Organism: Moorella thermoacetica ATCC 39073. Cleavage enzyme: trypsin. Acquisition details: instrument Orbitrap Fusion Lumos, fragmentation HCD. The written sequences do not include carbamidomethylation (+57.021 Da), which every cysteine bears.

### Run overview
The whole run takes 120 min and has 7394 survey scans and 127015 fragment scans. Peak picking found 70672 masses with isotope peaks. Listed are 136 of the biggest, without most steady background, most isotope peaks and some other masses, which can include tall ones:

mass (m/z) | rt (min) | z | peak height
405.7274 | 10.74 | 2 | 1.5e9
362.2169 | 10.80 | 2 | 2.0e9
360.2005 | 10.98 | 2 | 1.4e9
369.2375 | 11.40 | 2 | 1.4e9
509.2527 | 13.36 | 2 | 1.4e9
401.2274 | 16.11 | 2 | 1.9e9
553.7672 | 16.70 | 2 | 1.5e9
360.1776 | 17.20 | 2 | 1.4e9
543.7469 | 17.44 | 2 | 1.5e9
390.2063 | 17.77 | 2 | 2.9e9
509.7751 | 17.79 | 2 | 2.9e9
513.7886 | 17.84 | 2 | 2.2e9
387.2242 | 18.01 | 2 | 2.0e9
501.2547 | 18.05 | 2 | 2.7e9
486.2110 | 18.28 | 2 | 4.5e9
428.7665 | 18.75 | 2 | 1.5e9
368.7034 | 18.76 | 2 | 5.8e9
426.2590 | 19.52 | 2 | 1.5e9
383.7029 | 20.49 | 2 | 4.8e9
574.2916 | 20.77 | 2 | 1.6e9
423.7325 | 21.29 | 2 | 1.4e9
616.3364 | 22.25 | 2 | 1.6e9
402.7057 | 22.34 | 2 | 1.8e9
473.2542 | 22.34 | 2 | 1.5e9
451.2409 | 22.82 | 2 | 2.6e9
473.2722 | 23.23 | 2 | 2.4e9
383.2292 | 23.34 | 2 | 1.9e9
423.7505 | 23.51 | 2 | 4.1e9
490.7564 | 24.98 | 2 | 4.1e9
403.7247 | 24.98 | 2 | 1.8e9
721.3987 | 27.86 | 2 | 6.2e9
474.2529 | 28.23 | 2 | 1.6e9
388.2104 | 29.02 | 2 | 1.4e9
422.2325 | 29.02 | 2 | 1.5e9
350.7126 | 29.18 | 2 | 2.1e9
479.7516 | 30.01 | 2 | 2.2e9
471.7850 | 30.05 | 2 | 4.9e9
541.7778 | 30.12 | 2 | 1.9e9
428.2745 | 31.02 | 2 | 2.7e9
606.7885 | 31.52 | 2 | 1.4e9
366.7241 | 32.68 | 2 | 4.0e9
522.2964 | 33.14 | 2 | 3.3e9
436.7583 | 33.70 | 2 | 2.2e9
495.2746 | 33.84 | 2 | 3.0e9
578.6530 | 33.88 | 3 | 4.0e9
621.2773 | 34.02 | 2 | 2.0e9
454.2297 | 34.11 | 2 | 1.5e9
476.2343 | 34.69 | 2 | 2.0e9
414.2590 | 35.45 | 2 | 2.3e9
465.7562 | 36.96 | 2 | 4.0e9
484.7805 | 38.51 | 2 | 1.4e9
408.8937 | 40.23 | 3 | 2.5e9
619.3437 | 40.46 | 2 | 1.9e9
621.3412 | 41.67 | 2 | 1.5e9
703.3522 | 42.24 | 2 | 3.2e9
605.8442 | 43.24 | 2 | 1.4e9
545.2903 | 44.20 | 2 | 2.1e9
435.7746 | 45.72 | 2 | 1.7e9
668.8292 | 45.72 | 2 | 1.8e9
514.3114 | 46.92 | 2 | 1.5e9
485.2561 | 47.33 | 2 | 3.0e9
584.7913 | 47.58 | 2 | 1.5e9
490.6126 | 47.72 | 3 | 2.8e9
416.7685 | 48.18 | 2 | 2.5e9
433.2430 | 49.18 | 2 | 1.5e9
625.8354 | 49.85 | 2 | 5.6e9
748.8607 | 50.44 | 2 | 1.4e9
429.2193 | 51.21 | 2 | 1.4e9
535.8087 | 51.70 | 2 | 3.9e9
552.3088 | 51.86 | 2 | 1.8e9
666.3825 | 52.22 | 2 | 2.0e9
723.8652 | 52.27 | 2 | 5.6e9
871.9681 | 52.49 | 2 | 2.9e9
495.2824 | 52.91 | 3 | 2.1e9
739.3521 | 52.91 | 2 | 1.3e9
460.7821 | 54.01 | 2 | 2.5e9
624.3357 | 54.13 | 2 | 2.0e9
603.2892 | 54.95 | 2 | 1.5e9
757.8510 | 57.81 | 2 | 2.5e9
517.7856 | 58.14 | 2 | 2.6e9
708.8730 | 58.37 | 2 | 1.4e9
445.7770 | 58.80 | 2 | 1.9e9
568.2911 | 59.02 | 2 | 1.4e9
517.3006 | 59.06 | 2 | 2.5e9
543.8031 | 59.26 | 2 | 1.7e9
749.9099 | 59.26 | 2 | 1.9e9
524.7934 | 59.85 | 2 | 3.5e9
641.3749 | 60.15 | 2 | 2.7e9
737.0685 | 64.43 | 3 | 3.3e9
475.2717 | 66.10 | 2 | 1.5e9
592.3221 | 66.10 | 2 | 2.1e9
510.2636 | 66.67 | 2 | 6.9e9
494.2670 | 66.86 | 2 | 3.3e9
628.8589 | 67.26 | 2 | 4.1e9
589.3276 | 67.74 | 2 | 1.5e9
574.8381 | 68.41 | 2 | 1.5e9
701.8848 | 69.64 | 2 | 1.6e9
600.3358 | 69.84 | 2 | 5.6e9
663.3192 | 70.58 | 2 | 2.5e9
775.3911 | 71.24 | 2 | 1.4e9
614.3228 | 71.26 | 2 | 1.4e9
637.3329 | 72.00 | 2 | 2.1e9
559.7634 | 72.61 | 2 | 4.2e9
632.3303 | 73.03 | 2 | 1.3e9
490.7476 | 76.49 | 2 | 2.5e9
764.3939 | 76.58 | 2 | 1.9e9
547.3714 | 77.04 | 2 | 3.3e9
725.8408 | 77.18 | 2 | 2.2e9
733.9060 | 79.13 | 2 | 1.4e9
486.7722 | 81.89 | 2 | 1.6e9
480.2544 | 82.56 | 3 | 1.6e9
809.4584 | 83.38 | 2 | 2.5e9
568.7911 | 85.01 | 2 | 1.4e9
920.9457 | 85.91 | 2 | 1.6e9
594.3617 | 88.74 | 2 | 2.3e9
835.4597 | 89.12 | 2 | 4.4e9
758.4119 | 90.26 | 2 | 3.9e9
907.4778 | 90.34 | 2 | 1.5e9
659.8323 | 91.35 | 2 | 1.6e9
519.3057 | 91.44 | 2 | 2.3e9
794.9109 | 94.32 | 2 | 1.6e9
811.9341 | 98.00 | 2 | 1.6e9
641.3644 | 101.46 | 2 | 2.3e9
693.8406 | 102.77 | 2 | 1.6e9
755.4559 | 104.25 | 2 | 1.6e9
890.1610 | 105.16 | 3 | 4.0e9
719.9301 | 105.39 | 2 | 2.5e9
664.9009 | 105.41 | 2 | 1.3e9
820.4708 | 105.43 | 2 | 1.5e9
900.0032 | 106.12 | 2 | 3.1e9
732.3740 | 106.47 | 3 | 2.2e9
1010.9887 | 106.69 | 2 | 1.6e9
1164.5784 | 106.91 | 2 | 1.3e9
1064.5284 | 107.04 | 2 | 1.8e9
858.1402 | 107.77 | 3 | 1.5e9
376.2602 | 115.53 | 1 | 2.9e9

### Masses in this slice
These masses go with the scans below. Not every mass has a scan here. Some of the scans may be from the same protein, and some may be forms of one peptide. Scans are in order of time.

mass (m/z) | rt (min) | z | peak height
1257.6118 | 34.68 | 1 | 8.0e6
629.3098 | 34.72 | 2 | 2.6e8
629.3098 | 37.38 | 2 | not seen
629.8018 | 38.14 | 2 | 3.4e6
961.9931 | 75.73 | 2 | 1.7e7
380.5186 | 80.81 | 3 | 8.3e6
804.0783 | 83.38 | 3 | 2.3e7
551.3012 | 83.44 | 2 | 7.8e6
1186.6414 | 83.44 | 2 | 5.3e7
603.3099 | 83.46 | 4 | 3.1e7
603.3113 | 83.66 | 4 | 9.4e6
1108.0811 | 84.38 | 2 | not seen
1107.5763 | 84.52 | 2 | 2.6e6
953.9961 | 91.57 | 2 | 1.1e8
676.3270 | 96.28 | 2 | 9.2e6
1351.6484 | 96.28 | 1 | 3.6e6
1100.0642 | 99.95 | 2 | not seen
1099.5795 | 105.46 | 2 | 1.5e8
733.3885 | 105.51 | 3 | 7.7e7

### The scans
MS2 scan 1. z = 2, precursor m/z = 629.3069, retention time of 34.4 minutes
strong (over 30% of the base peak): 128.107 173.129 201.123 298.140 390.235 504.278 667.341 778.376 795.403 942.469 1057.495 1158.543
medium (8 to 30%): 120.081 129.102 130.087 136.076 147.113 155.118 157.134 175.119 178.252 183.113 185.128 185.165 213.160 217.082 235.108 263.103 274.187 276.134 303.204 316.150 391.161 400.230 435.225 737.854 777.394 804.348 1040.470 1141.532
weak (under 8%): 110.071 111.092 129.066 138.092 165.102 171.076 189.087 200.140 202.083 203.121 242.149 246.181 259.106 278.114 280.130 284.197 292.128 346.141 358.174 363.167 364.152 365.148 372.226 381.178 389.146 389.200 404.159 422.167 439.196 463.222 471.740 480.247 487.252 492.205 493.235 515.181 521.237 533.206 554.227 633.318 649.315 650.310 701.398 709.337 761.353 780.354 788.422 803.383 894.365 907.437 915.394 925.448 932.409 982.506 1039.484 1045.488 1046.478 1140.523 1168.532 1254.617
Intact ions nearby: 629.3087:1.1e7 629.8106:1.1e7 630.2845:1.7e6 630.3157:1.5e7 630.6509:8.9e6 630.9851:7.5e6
Ion assignments: immonium F (120.081) | y1-H2O (129.102) | y1-NH3 (130.087) | immonium Y (136.076) | y1 (147.113) | a2 (173.129) | b2-H2O (183.113) | int TD-CO (189.087) | b2 (201.123) | int NS (202.083) | int TD (217.082) | int DF-CO (235.108) | y2 (246.181) | int NSG (259.106) | int DF (263.103) | int FQ (276.134) | int YN (278.114) | int QY (292.128) | b3-H2O (298.140) | y3 (303.204) | b3 (316.150) | int TDF-H2O (346.141) | int NSGV (358.174) | int TDF (364.152) | int YNS (365.148) | y4-H2O (372.226) | y7-H2O++ (389.200) | y4 (390.235) | int DFQ (391.161) | int YNSG (422.167) | a4 (435.225) | int FQY (439.196) | b4 (463.222) | y8++ (471.740) | y5-NH3 (487.252) | y5 (504.278) | int DFQY (554.227) | y6-NH3 (650.310) | y6 (667.341) | y7-H2O (777.394) | y7-NH3 (778.376) | y7 (795.403) | y8-NH3 (925.448) | y8 (942.469) | y9-H2O (1039.484) | y9-NH3 (1040.470) | y9 (1057.495) | y10-H2O (1140.523) | y10-H2O isotope (1141.532) | y10 (1158.543)
Call: VTDFQYNSGVK [very strong]
Source protein: SLH domain-containing protein (Moth_2088, Q2RGQ8)

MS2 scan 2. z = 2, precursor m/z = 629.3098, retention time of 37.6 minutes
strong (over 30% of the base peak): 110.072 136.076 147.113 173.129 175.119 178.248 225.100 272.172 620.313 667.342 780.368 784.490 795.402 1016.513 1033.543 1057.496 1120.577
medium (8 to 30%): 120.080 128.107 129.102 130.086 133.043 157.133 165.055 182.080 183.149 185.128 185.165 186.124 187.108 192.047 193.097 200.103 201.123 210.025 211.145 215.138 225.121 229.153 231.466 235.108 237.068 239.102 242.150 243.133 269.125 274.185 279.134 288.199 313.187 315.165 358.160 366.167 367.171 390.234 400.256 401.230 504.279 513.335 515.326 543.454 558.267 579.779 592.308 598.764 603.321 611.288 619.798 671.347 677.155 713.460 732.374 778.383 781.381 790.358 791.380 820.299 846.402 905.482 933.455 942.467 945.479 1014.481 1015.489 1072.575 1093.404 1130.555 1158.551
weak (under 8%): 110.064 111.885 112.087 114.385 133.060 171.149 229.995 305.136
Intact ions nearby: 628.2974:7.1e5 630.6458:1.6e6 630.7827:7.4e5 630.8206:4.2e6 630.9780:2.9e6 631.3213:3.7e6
Same precursor as scan 1, but 3 min later. The peaks in common include scan 1's y1, y4, y5, y6, y7, y8, y9 and y10.
Ion assignments: immonium F (120.080) | y1-H2O (129.102) | y1-NH3 (130.086) | immonium Y (136.076) | y1 (147.113) | a2 (173.129) | b2 (201.123) | y2-NH3 (229.153) | y4 (390.234) | y5 (504.279) | y10++ (579.779) | precursor-H2O++ (620.313) | y6 (667.342) | y7-NH3 (778.383) | y7 (795.402) | y8 (942.467) | y9 (1057.496) | y10 (1158.551)
Call: VTDFQYNSGVK [very strong]
Source protein: SLH domain-containing protein (Moth_2088, Q2RGQ8)

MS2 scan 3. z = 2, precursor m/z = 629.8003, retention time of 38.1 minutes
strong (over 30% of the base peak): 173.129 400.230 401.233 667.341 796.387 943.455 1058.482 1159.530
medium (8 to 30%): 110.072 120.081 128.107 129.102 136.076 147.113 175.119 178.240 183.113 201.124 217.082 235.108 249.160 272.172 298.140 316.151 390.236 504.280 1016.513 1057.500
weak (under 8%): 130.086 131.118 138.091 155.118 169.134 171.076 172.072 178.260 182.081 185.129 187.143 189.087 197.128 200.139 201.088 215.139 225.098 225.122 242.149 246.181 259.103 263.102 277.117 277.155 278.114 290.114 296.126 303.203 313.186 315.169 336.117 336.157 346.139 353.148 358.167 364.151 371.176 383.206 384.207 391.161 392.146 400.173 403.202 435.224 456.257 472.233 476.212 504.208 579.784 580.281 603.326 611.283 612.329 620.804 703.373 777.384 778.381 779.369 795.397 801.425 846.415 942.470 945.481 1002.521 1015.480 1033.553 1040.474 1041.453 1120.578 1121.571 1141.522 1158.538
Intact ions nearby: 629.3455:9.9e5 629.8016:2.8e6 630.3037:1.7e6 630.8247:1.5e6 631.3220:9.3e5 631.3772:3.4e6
Against scan 2, the neutral mass is about 0.98 Da heavier. The peaks in common include scan 2's b2, y1, y4, y5 and y6. Shifted by that mass: scan 2's y7 to 796.387, y8 to 943.455, y9 to 1058.482, y10 to 1159.530.
Ion assignments: immonium F (120.081) | y1-H2O (129.102) | y1-NH3 (130.086) | immonium Y (136.076) | y1 (147.113) | a2 (173.129) | b2-H2O (183.113) | int TD-CO (189.087) | b2 (201.124) | int TD (217.082) | int DF-CO (235.108) | y2 (246.181) | int NSG (259.103) | int DF (263.102) | int FQ[Deamidated] (277.117) | int YN (278.114) | b3-H2O (298.140) | y3 (303.203) | b3 (316.151) | int TDF-H2O (346.139) | int TDF (364.151) | y4 (390.236) | int DFQ[Deamidated] (392.146) | y8++ (472.233) | y5 (504.280) | y6 (667.341) | y7-H2O (778.381) | y7 (796.387) | y8 (943.455) | y9-H2O (1040.474) | y9-NH3 (1041.453) | y9 (1058.482) | y10-H2O (1141.522) | y10 (1159.530)
Call: VTDFQ[Deamidated]YNSGVK [very strong]
Source protein: SLH domain-containing protein (Moth_2088, Q2RGQ8)

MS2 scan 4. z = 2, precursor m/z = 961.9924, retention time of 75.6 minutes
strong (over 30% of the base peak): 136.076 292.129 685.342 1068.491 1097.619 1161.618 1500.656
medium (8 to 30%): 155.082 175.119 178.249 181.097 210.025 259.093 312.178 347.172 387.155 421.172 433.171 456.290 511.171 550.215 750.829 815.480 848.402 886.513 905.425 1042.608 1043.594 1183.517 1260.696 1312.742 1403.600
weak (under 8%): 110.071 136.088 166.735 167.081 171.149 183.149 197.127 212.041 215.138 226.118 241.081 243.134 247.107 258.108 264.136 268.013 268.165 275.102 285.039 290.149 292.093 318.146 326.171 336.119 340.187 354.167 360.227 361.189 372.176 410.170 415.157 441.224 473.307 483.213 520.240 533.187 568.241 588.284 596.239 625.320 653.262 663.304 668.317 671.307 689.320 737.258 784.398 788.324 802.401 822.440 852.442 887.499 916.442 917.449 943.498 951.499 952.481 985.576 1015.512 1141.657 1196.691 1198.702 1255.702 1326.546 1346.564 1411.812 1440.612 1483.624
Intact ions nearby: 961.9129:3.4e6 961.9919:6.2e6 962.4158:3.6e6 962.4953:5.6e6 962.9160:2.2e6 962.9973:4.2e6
Ion assignments: immonium Y (136.076) | a2 (264.136) | b2-NH3 (275.102) | b2 (292.129) | int PLE (340.187) | int EEI-H2O (354.167) | y3 (360.227) | int EEI (372.176) | b3 (421.172) | y4-NH3 (456.290) | y4 (473.307) | b4-NH3 (533.187) | b4 (550.215) | b5 (663.304) | int PLETM[Oxidation]T (689.320) | y7 (822.440) | y8 (951.499) | y10-CH4SO (1097.619) | y10 (1161.618) | y11-CH4SO (1196.691) | y11 (1260.696)
Call: YQEEIVPLETM[Oxidation]TINVK [very strong]
Source protein: SLH domain-containing protein (Moth_2088, Q2RGQ8)

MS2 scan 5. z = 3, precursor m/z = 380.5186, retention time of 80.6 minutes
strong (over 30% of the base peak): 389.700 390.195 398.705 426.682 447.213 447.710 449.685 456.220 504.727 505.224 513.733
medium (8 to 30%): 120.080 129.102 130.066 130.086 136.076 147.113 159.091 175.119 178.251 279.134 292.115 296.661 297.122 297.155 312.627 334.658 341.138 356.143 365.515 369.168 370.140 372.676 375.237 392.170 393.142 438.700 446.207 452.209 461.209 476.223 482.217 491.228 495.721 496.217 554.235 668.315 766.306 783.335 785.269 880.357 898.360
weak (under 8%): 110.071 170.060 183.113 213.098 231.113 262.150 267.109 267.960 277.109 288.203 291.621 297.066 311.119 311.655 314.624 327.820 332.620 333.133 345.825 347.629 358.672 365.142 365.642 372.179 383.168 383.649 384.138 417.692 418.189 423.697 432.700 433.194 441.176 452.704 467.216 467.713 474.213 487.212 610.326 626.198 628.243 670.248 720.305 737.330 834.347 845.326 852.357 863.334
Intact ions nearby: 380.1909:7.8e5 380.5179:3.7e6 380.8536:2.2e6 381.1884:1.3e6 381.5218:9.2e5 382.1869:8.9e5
Ion assignments: none
Call: not identified

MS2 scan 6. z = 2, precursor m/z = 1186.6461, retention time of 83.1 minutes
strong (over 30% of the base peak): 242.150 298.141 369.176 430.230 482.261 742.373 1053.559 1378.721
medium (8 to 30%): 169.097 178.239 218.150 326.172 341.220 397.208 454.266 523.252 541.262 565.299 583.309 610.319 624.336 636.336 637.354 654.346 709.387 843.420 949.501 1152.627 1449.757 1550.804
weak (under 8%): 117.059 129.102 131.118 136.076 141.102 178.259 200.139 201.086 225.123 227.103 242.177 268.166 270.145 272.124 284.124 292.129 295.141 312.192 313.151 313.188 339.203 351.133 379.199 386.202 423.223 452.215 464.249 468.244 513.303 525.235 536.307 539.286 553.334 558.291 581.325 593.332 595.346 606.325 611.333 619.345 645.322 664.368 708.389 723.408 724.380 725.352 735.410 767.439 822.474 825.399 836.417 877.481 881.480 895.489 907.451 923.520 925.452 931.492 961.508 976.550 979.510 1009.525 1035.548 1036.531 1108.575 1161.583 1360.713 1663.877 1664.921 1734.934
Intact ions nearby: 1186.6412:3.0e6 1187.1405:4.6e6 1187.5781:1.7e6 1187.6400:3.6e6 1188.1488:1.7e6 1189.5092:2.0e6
Ion assignments: y1-H2O (129.102) | int PA-CO (141.102) | int PA (169.097) | y2-H2O (200.139) | int AE (201.086) | y2 (218.150) | b2-NH3 (225.123) | int PE (227.103) | b2 (242.150) | int VPA (268.166) | int TAP (270.145) | int AEA (272.124) | int PDA (284.124) | int PSQ-H2O (295.141) | int PAE (298.141) | int PLT (312.192) | int PSQ (313.151) | int PEV (326.172) | b3 (341.220) | int PAEA (369.176) | int VPAE (397.208) | int PEVP (423.223) | y4 (430.230) | int PAEAL (482.261) | int PEVPL (536.307) | y5-NH3 (541.262) | y5 (558.291) | int PAEALT (583.309) | int PLTPSQ (624.336) | int PEVPLT (637.354) | y6 (645.322) | b7 (709.387) | y7-NH3 (725.352) | y7 (742.373) | b8 (822.474) | y8 (843.420) | b9 (923.520) | b10-H2O (976.550) | y10-H2O (1035.548) | y10-NH3 (1036.531) | y10 (1053.559) | y11 (1152.627) | y13-H2O (1360.713) | y13 (1378.721) | y14 (1449.757) | y15 (1550.804) | y16 (1663.877) | y17 (1734.934)
Call: IQVPAEALTAPEVPLTPSQPDAK [very strong]
Source protein: SLH domain-containing protein (Moth_2088, Q2RGQ8)

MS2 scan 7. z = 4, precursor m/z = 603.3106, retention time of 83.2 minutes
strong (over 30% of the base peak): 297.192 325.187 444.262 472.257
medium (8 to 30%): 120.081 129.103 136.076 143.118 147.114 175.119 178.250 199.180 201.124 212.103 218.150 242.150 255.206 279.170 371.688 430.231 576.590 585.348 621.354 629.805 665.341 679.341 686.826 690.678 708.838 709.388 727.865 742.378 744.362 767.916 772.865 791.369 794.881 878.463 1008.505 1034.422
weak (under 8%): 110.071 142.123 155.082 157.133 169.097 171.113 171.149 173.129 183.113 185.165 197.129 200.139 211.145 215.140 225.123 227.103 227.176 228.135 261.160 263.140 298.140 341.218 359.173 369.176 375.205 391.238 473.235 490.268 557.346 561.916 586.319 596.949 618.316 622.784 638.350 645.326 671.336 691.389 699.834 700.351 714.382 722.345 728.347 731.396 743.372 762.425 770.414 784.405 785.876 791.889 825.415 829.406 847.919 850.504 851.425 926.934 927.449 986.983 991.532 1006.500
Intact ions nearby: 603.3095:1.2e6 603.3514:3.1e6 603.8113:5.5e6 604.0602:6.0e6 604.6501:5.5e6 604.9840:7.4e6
Compared with scan 6, this peptide measures about 37.94 Da heavier. Shared peaks include that scan's b2, b3, b7, y2, y4, y6 and y7.
Ion assignments: y1-H2O (129.103) | y1 (147.114) | y2-H2O (200.139) | y2-NH3 (201.124) | y2 (218.150) | b2-NH3 (225.123) | b2 (242.150) | b3 (341.218) | y7++ (371.688) | y4 (430.231) | b6 (638.350) | y6 (645.326) | y13-H2O++ (699.834) | y13++ (708.838) | b7 (709.388) | y7 (742.378) | y14++ (744.362) | y15-H2O++ (785.876) | y15++ (794.881) | y8-H2O (825.415) | y16++ (851.425) | y19++ (986.983)
Call: IQVPAEALTAPEVPLTPSQPDAK with a calcium ion in place of two protons (+37.947 Da) (unlocalised) [strong]
Source protein: SLH domain-containing protein (Moth_2088, Q2RGQ8)

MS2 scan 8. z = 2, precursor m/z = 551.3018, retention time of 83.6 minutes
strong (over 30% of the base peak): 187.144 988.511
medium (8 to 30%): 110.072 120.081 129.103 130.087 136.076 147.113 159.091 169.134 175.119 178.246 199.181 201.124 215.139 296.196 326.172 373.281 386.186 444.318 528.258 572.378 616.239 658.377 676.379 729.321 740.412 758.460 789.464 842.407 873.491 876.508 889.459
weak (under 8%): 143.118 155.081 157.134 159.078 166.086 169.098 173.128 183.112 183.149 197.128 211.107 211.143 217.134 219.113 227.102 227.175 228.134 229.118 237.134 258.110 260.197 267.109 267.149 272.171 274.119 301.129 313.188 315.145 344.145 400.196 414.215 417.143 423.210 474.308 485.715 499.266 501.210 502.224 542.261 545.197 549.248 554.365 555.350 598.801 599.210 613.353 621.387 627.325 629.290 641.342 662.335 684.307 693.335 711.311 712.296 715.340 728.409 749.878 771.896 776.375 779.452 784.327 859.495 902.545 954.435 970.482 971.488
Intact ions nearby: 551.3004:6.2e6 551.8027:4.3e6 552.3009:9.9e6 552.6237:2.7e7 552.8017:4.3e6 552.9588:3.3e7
Ion assignments: y1-H2O (129.103) | y1-NH3 (130.087) | y1 (147.113) | immonium W (159.091) | a2 (201.124) | b2-H2O (211.107) | b2 (229.118) | y2 (260.197) | int QAL (313.188) | b3 (344.145) | y3 (373.281) | int WQA (386.186) | int DDW (417.143) | y4 (444.318) | int WQAL (499.266) | int DWQA (501.210) | int DDWQ (545.197) | y5-NH3 (555.350) | y5 (572.378) | b6-H2O (711.311) | b6-NH3 (712.296) | b6 (729.321) | y6 (758.460) | b7 (842.407) | y7 (873.491) | y8-NH3 (971.488) | y8 (988.511)
Call: IDDWQALIK [very strong]
Source protein: SLH domain-containing protein (Moth_2088, Q2RGQ8)

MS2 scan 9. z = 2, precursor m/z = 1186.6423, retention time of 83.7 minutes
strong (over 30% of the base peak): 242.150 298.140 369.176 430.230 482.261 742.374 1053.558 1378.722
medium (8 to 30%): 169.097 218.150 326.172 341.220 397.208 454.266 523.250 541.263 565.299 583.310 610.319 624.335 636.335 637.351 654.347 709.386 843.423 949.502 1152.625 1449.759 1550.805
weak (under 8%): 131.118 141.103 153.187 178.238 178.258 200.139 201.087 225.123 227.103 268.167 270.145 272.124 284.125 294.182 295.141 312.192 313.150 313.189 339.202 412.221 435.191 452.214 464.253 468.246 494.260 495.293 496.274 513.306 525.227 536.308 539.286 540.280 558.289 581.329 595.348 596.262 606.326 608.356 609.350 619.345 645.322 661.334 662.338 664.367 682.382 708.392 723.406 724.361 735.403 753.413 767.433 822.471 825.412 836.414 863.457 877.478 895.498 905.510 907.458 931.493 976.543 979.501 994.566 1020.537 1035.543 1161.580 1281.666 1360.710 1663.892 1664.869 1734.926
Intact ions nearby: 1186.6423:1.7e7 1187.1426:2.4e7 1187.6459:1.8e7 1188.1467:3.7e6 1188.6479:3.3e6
Same precursor as scan 6. The peaks in common include scan 6's y8, y10, y11, y13, y14, y15, y16 and y17.
Ion assignments: int PA-CO (141.103) | int PA (169.097) | y2-H2O (200.139) | int AE (201.087) | y2 (218.150) | b2-NH3 (225.123) | int PE (227.103) | b2 (242.150) | int VPA (268.167) | int TAP (270.145) | int AEA (272.124) | int PDA (284.125) | int PLT-H2O (294.182) | int PSQ-H2O (295.141) | int PAE (298.140) | int PLT (312.192) | int PSQ (313.150) | int PEV (326.172) | b3 (341.220) | int PAEA (369.176) | int VPAE (397.208) | y4-H2O (412.221) | y4 (430.230) | int PAEAL (482.261) | int PLTPS (496.274) | int PSQPD (525.227) | int PEVPL (536.308) | y5-H2O (540.280) | y5-NH3 (541.263) | y5 (558.289) | int PAEALT (583.310) | int PLTPSQ (624.335) | y6 (645.322) | b7 (709.386) | y7-H2O (724.361) | y7 (742.374) | b8 (822.471) | y8-H2O (825.412) | y8 (843.423) | b9-H2O (905.510) | b10-H2O (976.543) | b10 (994.566) | y10-H2O (1035.543) | y10 (1053.558) | y11 (1152.625) | y12 (1281.666) | y13-H2O (1360.710) | y13 (1378.722) | y14 (1449.759) | y15 (1550.805) | y16 (1663.892) | y17 (1734.926)
Call: IQVPAEALTAPEVPLTPSQPDAK [very strong]
Source protein: SLH domain-containing protein (Moth_2088, Q2RGQ8)

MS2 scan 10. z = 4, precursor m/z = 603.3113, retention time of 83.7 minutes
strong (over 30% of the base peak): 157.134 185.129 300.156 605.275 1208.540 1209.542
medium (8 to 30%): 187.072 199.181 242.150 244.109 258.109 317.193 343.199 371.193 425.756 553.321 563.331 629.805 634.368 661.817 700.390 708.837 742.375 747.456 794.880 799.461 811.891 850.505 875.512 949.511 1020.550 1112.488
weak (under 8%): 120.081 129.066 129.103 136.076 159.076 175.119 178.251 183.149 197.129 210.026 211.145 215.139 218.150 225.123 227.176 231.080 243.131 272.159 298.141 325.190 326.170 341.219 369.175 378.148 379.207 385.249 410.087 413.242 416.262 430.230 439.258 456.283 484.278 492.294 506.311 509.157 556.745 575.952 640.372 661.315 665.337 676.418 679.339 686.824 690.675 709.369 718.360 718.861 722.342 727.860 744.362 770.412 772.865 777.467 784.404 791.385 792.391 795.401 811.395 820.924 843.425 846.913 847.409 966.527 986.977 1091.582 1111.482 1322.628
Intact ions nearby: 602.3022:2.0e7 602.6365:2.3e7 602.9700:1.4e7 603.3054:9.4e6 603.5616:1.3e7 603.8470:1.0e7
Ion assignments: y1-H2O (129.103) | y2 (218.150) | b2-NH3 (225.123) | b2 (242.150) | b3 (341.219) | y4 (430.230) | y13++ (708.837) | y7 (742.375) | y14++ (744.362) | y15++ (794.880) | y8 (843.425) | y19++ (986.977)
Call: IQVPAEALTAPEVPLTPSQPDAK and a calcium ion in place of two protons (+37.947 Da), position not fixed by the fragments [weak]
Source protein: SLH domain-containing protein (Moth_2088, Q2RGQ8), if the peptide is right

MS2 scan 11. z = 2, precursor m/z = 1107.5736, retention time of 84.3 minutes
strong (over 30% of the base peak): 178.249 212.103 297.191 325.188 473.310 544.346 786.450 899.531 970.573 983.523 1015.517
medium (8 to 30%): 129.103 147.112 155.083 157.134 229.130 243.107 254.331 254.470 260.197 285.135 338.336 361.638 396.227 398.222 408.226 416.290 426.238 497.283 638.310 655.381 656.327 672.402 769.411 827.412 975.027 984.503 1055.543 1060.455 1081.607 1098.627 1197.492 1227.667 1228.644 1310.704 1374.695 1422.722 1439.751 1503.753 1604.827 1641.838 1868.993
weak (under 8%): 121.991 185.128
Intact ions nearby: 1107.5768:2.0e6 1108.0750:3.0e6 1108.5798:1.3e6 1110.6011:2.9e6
Ion assignments: y1-H2O (129.103) | y1 (147.112) | int PG (155.083) | a2 (157.134) | b2 (185.128) | int PGG (212.103) | int NQ (243.107) | y2 (260.197) | int LPGG (325.188) | b5 (396.227) | y4 (416.290) | int PGGLT (426.238) | y5 (473.310) | y6 (544.346) | y7-NH3 (655.381) | y7 (672.402) | y8-NH3 (769.411) | y8 (786.450) | y9 (899.531) | y10 (970.573) | y20-CH4SO++ (983.523) | y20++ (1015.517) | y11-NH3 (1081.607) | y11 (1098.627) | y12 (1227.667) | y13-CH4SO (1310.704) | y13 (1374.695) | y14-CH4SO (1439.751) | y14 (1503.753) | y15 (1604.827) | y16-CH4SO (1641.838)
Call: ALPGGLTTEM[Oxidation]EQALNQAGGVLK [very strong]
Source protein: SLH domain-containing protein (Moth_2088, Q2RGQ8)

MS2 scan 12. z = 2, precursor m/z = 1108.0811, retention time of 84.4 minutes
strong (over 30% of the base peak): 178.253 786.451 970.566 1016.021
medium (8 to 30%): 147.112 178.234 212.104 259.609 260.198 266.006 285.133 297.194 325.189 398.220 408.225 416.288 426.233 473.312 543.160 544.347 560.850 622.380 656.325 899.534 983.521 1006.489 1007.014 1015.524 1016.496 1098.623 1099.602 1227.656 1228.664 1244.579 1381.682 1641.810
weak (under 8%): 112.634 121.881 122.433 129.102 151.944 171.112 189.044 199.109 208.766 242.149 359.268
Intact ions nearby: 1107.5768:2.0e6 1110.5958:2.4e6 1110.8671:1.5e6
Ion assignments: y1-H2O (129.102) | y1 (147.112) | int PGG (212.104) | y2 (260.198) | int LPGG (325.189) | y3 (359.268) | y4 (416.288) | int PGGLT (426.233) | y5 (473.312) | y6 (544.347) | y8 (786.451) | y9 (899.534) | y10 (970.566) | y20-CH4SO++ (983.521) | y20-NH3++ (1007.014) | y20++ (1015.524) | y20++ isotope (1016.021) | y11 (1098.623) | y12 (1227.656) | y12 isotope (1228.664) | b12 (1244.579)
Call: ALPGGLTTEM[Oxidation]EQALNQAGGVLK isolated at M+1 [very strong]
Source protein: SLH domain-containing protein (Moth_2088, Q2RGQ8)

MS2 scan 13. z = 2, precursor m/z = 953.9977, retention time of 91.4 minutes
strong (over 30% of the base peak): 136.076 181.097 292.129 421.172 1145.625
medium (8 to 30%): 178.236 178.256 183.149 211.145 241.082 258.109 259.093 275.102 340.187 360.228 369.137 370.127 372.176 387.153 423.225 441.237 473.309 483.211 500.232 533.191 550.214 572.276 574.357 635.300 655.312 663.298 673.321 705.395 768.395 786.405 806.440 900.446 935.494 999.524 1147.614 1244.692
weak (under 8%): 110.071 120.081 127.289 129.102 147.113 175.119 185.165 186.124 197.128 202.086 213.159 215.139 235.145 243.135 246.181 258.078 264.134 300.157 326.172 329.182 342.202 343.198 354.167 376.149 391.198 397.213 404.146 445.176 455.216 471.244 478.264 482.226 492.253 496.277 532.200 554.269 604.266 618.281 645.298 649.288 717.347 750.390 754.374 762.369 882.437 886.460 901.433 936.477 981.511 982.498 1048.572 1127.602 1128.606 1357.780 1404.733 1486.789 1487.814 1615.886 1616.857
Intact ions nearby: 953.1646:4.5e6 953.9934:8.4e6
Against scan 4, the neutral mass is about 15.99 Da lighter. Shared peaks include that scan's b2, b3, b4, b5, y3 and y4. Moved by the same mass: scan 4's y7 to 806.440, y8 to 935.494, y10 to 1145.625, y11 to 1244.692.
Ion assignments: y1-H2O (129.102) | immonium Y (136.076) | y1 (147.113) | int PL-CO (183.149) | int IV-CO (185.165) | int VP (197.128) | int PL (211.145) | int IV (213.159) | int TI (215.139) | int EE-H2O (241.082) | int EI (243.135) | y2 (246.181) | int QE (258.109) | int EE (259.093) | a2 (264.134) | b2-NH3 (275.102) | b2 (292.129) | int TIN (329.182) | int PLE (340.187) | int EIV (342.202) | y3-NH3 (343.198) | int EEI-H2O (354.167) | y3 (360.228) | int EEI (372.176) | int QEE (387.153) | b3-NH3 (404.146) | b3 (421.172) | int PLET (441.237) | int EEIV (471.244) | y4 (473.309) | int QEEI (500.232) | b4-H2O (532.200) | b4-NH3 (533.191) | b4 (550.214) | int PLETM (572.276) | y5 (574.357) | a5 (635.300) | b5 (663.298) | int PLETMT (673.321) | y6 (705.395) | b6 (762.369) | y7 (806.440) | y8 (935.494) | y9 (1048.572) | y10-H2O (1127.602) | y10-NH3 (1128.606) | y10 (1145.625) | y11 (1244.692) | y12 (1357.780)
Call: YQEEIVPLETMTINVK [very strong]
Source protein: SLH domain-containing protein (Moth_2088, Q2RGQ8)

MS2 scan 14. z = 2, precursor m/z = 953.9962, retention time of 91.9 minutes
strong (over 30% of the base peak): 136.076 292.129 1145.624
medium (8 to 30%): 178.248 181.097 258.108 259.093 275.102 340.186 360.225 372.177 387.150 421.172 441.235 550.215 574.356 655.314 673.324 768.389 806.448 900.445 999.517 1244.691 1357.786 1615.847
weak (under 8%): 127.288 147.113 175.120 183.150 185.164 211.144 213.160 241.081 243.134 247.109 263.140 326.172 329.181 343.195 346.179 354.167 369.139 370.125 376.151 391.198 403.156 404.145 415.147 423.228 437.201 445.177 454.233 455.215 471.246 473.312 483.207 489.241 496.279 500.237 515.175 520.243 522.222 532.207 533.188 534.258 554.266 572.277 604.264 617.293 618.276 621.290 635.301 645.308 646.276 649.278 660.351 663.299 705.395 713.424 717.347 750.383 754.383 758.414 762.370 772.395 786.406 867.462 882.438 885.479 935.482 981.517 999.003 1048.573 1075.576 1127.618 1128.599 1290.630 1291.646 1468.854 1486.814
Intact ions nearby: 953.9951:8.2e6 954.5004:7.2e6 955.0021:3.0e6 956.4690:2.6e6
Same precursor as scan 13 and at about the same time. Shared peaks include scan 13's y5, y6, y7, y8, y9, y10, y11 and y12.
Ion assignments: immonium Y (136.076) | y1 (147.113) | int PL-CO (183.150) | int IV-CO (185.164) | int PL (211.144) | int IV (213.160) | int EE-H2O (241.081) | int EI (243.134) | int QE (258.108) | int EE (259.093) | b2-NH3 (275.102) | b2 (292.129) | int TIN (329.181) | int PLE (340.186) | y3-NH3 (343.195) | int MTI (346.179) | int EEI-H2O (354.167) | y3 (360.225) | int QEE-H2O (369.139) | int EEI (372.177) | int QEE (387.150) | b3-H2O (403.156) | b3-NH3 (404.145) | b3 (421.172) | int PLET (441.235) | int EEIV (471.246) | y4 (473.312) | int QEEI (500.237) | a4 (522.222) | b4-H2O (532.207) | b4-NH3 (533.188) | b4 (550.215) | int PLETM (572.277) | y5 (574.356) | a5 (635.301) | b5-NH3 (646.276) | b5 (663.299) | int PLETMT (673.324) | y6 (705.395) | b6 (762.370) | y7 (806.448) | y8 (935.482) | y9 (1048.573) | y10-H2O (1127.618) | y10-NH3 (1128.599) | y10 (1145.624) | y11 (1244.691) | y12 (1357.786) | y13 (1486.814) | y14 (1615.847)
Call: YQEEIVPLETMTINVK [very strong]
Source protein: SLH domain-containing protein (Moth_2088, Q2RGQ8)

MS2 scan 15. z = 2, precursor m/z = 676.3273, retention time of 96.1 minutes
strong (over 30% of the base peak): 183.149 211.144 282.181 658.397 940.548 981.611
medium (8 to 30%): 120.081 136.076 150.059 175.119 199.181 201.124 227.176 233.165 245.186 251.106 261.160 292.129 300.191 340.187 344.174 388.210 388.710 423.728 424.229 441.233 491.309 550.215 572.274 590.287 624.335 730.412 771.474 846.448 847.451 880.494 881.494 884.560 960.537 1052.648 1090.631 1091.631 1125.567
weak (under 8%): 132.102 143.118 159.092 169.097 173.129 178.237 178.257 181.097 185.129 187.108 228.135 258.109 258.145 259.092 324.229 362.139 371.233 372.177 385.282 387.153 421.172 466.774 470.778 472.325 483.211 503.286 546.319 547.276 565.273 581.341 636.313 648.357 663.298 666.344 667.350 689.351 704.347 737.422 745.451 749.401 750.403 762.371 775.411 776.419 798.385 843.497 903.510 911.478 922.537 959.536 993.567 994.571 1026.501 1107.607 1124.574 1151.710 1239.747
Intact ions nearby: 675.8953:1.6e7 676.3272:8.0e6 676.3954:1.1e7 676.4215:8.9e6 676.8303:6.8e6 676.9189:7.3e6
Relative to scan 14, this peptide measures about 555.34 Da lighter. Shared peaks include scan 14's b2, b3, b4, b5 and b6. Shifted by that mass: that scan's y6 to 150.059 (y1 here), y7 to 251.106 (y2 here), y10 to 590.287 (y5 here), y11 to 689.351 (y6 here).
Ion assignments: immonium Y (136.076) | y1 (150.059) | y2 (251.106) | b2 (292.129) | y3-H2O (362.139) | b3 (421.172) | b4 (550.215) | y5-H2O (572.274) | y5 (590.287) | b5 (663.298) | y6 (689.351) | b6 (762.371)
Call: YQEEIVPLETM [strong]
Source protein: SLH domain-containing protein (Moth_2088, Q2RGQ8)

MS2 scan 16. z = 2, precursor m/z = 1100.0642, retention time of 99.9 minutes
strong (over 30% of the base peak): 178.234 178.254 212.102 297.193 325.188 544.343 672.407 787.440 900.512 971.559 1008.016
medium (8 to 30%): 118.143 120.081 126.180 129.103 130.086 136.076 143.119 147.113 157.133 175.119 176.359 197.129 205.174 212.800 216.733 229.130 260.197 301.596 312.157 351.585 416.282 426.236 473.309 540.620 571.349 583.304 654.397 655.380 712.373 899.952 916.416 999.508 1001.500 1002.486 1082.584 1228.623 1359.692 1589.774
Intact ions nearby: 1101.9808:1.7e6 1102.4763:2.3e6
Compared with scan 11, this peptide measures about 15.02 Da lighter. Recurring here: scan 11's y1, y2, y4, y5, y6 and y7. Shifted by that mass, divided by the ion's charge: scan 11's y13 to 1359.692, y15 to 1589.774, y20++ to 1008.016.
Ion assignments: y1-H2O (129.103) | y1-NH3 (130.086) | y1 (147.113) | a2 (157.133) | int PGG (212.102) | y2 (260.197) | int LPGG (325.188) | y4 (416.282) | int PGGLT (426.236) | y5 (473.309) | y6 (544.343) | y7-NH3 (655.380) | y7 (672.407) | y8 (787.440) | y9 (900.512) | y10 (971.559) | y20-NH3++ (999.508) | y20++ (1008.016) | y11-NH3 (1082.584) | y13 (1359.692) | y15 (1589.774)
Call: ALPGGLTTEMEQALN[Deamidated]QAGGVLK [strong]
Source protein: SLH domain-containing protein (Moth_2088, Q2RGQ8)

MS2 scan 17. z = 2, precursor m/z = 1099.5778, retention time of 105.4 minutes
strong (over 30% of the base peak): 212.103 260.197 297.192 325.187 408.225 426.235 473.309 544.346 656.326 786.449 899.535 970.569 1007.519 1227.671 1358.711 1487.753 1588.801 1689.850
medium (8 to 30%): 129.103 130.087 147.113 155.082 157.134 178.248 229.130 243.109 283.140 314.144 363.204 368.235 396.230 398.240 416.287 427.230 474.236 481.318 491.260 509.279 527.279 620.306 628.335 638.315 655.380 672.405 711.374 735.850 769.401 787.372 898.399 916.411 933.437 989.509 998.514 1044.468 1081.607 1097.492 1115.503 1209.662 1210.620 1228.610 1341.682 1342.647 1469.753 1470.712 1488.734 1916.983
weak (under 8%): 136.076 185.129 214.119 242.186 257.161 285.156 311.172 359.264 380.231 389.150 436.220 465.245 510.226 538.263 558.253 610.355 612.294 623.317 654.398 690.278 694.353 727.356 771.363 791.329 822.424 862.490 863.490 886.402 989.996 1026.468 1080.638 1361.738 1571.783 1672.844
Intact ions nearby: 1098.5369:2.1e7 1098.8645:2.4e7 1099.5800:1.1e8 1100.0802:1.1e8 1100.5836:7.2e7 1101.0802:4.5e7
Compared with scan 16, this peptide measures about 0.97 Da lighter. Recurring here: scan 16's y1, y2, y4, y5, y6 and y7. Moved by the same mass: that scan's y8 to 786.449, y9 to 899.535, y10 to 970.569, y13 to 1358.711, y15 to 1588.801.
Ion assignments: y1-H2O (129.103) | y1-NH3 (130.087) | y1 (147.113) | int PG (155.082) | a2 (157.134) | b2 (185.129) | int PGG (212.103) | int GGV (214.119) | y2-H2O (242.186) | int NQ (243.109) | y2 (260.197) | int AGGV (285.156) | int NQA (314.144) | int LPGG (325.187) | y3 (359.264) | int MEQ (389.150) | y4 (416.287) | int PGGLT (426.235) | int QALN (427.230) | y5 (473.309) | y6 (544.346) | b7 (610.355) | y7-NH3 (655.380) | y7 (672.405) | y8 (786.449) | y9 (899.535) | y10 (970.569) | y20-H2O++ (998.514) | y20++ (1007.519) | y11-NH3 (1081.607) | y12-H2O (1209.662) | y12 (1227.671) | y13-NH3 (1341.682) | y13 (1358.711) | y14-H2O (1469.753) | y14 (1487.753) | y15-NH3 (1571.783) | y15 (1588.801) | y16 (1689.850) | y19 (1916.983)
Call: ALPGGLTTEMEQALNQAGGVLK [very strong]
Source protein: SLH domain-containing protein (Moth_2088, Q2RGQ8)

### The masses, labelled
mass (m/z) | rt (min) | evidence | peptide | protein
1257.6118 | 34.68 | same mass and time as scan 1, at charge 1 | VTDFQYNSGVK | SLH domain-containing protein (Q2RGQ8)
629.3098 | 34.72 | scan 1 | VTDFQYNSGVK | SLH domain-containing protein (Q2RGQ8)
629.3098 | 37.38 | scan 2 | VTDFQYNSGVK | SLH domain-containing protein (Q2RGQ8)
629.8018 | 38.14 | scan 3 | VTDFQ[Deamidated]YNSGVK | SLH domain-containing protein (Q2RGQ8)
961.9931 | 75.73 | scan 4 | YQEEIVPLETM[Oxidation]TINVK | SLH domain-containing protein (Q2RGQ8)
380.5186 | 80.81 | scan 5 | not assigned | -
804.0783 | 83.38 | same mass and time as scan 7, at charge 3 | IQVPAEALTAPEVPLTPSQPDAK + a calcium ion in place of two protons (+37.947 Da) (site open) | SLH domain-containing protein (Q2RGQ8)
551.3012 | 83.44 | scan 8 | IDDWQALIK | SLH domain-containing protein (Q2RGQ8)
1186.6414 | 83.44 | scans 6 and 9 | IQVPAEALTAPEVPLTPSQPDAK | SLH domain-containing protein (Q2RGQ8)
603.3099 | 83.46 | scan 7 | IQVPAEALTAPEVPLTPSQPDAK and a calcium ion in place of two protons (+37.947 Da), position not fixed by the fragments | SLH domain-containing protein (Q2RGQ8)
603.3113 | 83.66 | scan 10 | IQVPAEALTAPEVPLTPSQPDAK plus a calcium ion in place of two protons (+37.947 Da), site not determined (only a guess) | SLH domain-containing protein (Q2RGQ8), if the peptide is right
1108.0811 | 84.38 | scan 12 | ALPGGLTTEM[Oxidation]EQALNQAGGVLK isolated at M+1 | SLH domain-containing protein (Q2RGQ8)
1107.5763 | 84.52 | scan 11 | ALPGGLTTEM[Oxidation]EQALNQAGGVLK | SLH domain-containing protein (Q2RGQ8)
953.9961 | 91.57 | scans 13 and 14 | YQEEIVPLETMTINVK | SLH domain-containing protein (Q2RGQ8)
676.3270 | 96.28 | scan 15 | YQEEIVPLETM | SLH domain-containing protein (Q2RGQ8)
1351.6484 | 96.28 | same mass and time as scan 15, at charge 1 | YQEEIVPLETM | SLH domain-containing protein (Q2RGQ8)
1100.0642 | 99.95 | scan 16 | ALPGGLTTEMEQALN[Deamidated]QAGGVLK | SLH domain-containing protein (Q2RGQ8)
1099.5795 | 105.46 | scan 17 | ALPGGLTTEMEQALNQAGGVLK | SLH domain-containing protein (Q2RGQ8)
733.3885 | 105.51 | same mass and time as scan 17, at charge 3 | ALPGGLTTEMEQALNQAGGVLK | SLH domain-containing protein (Q2RGQ8)

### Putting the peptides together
- Scans 1, 2, 3, 4, 6, 7, 8, 9, 11, 12, 13, 14, 15, 16 and 17: 6 peptides of SLH domain-containing protein (Moth_2088, Q2RGQ8). These scans cover residues 350-380 and 412-461 of its 468 residues. Scan 10 may belong here too.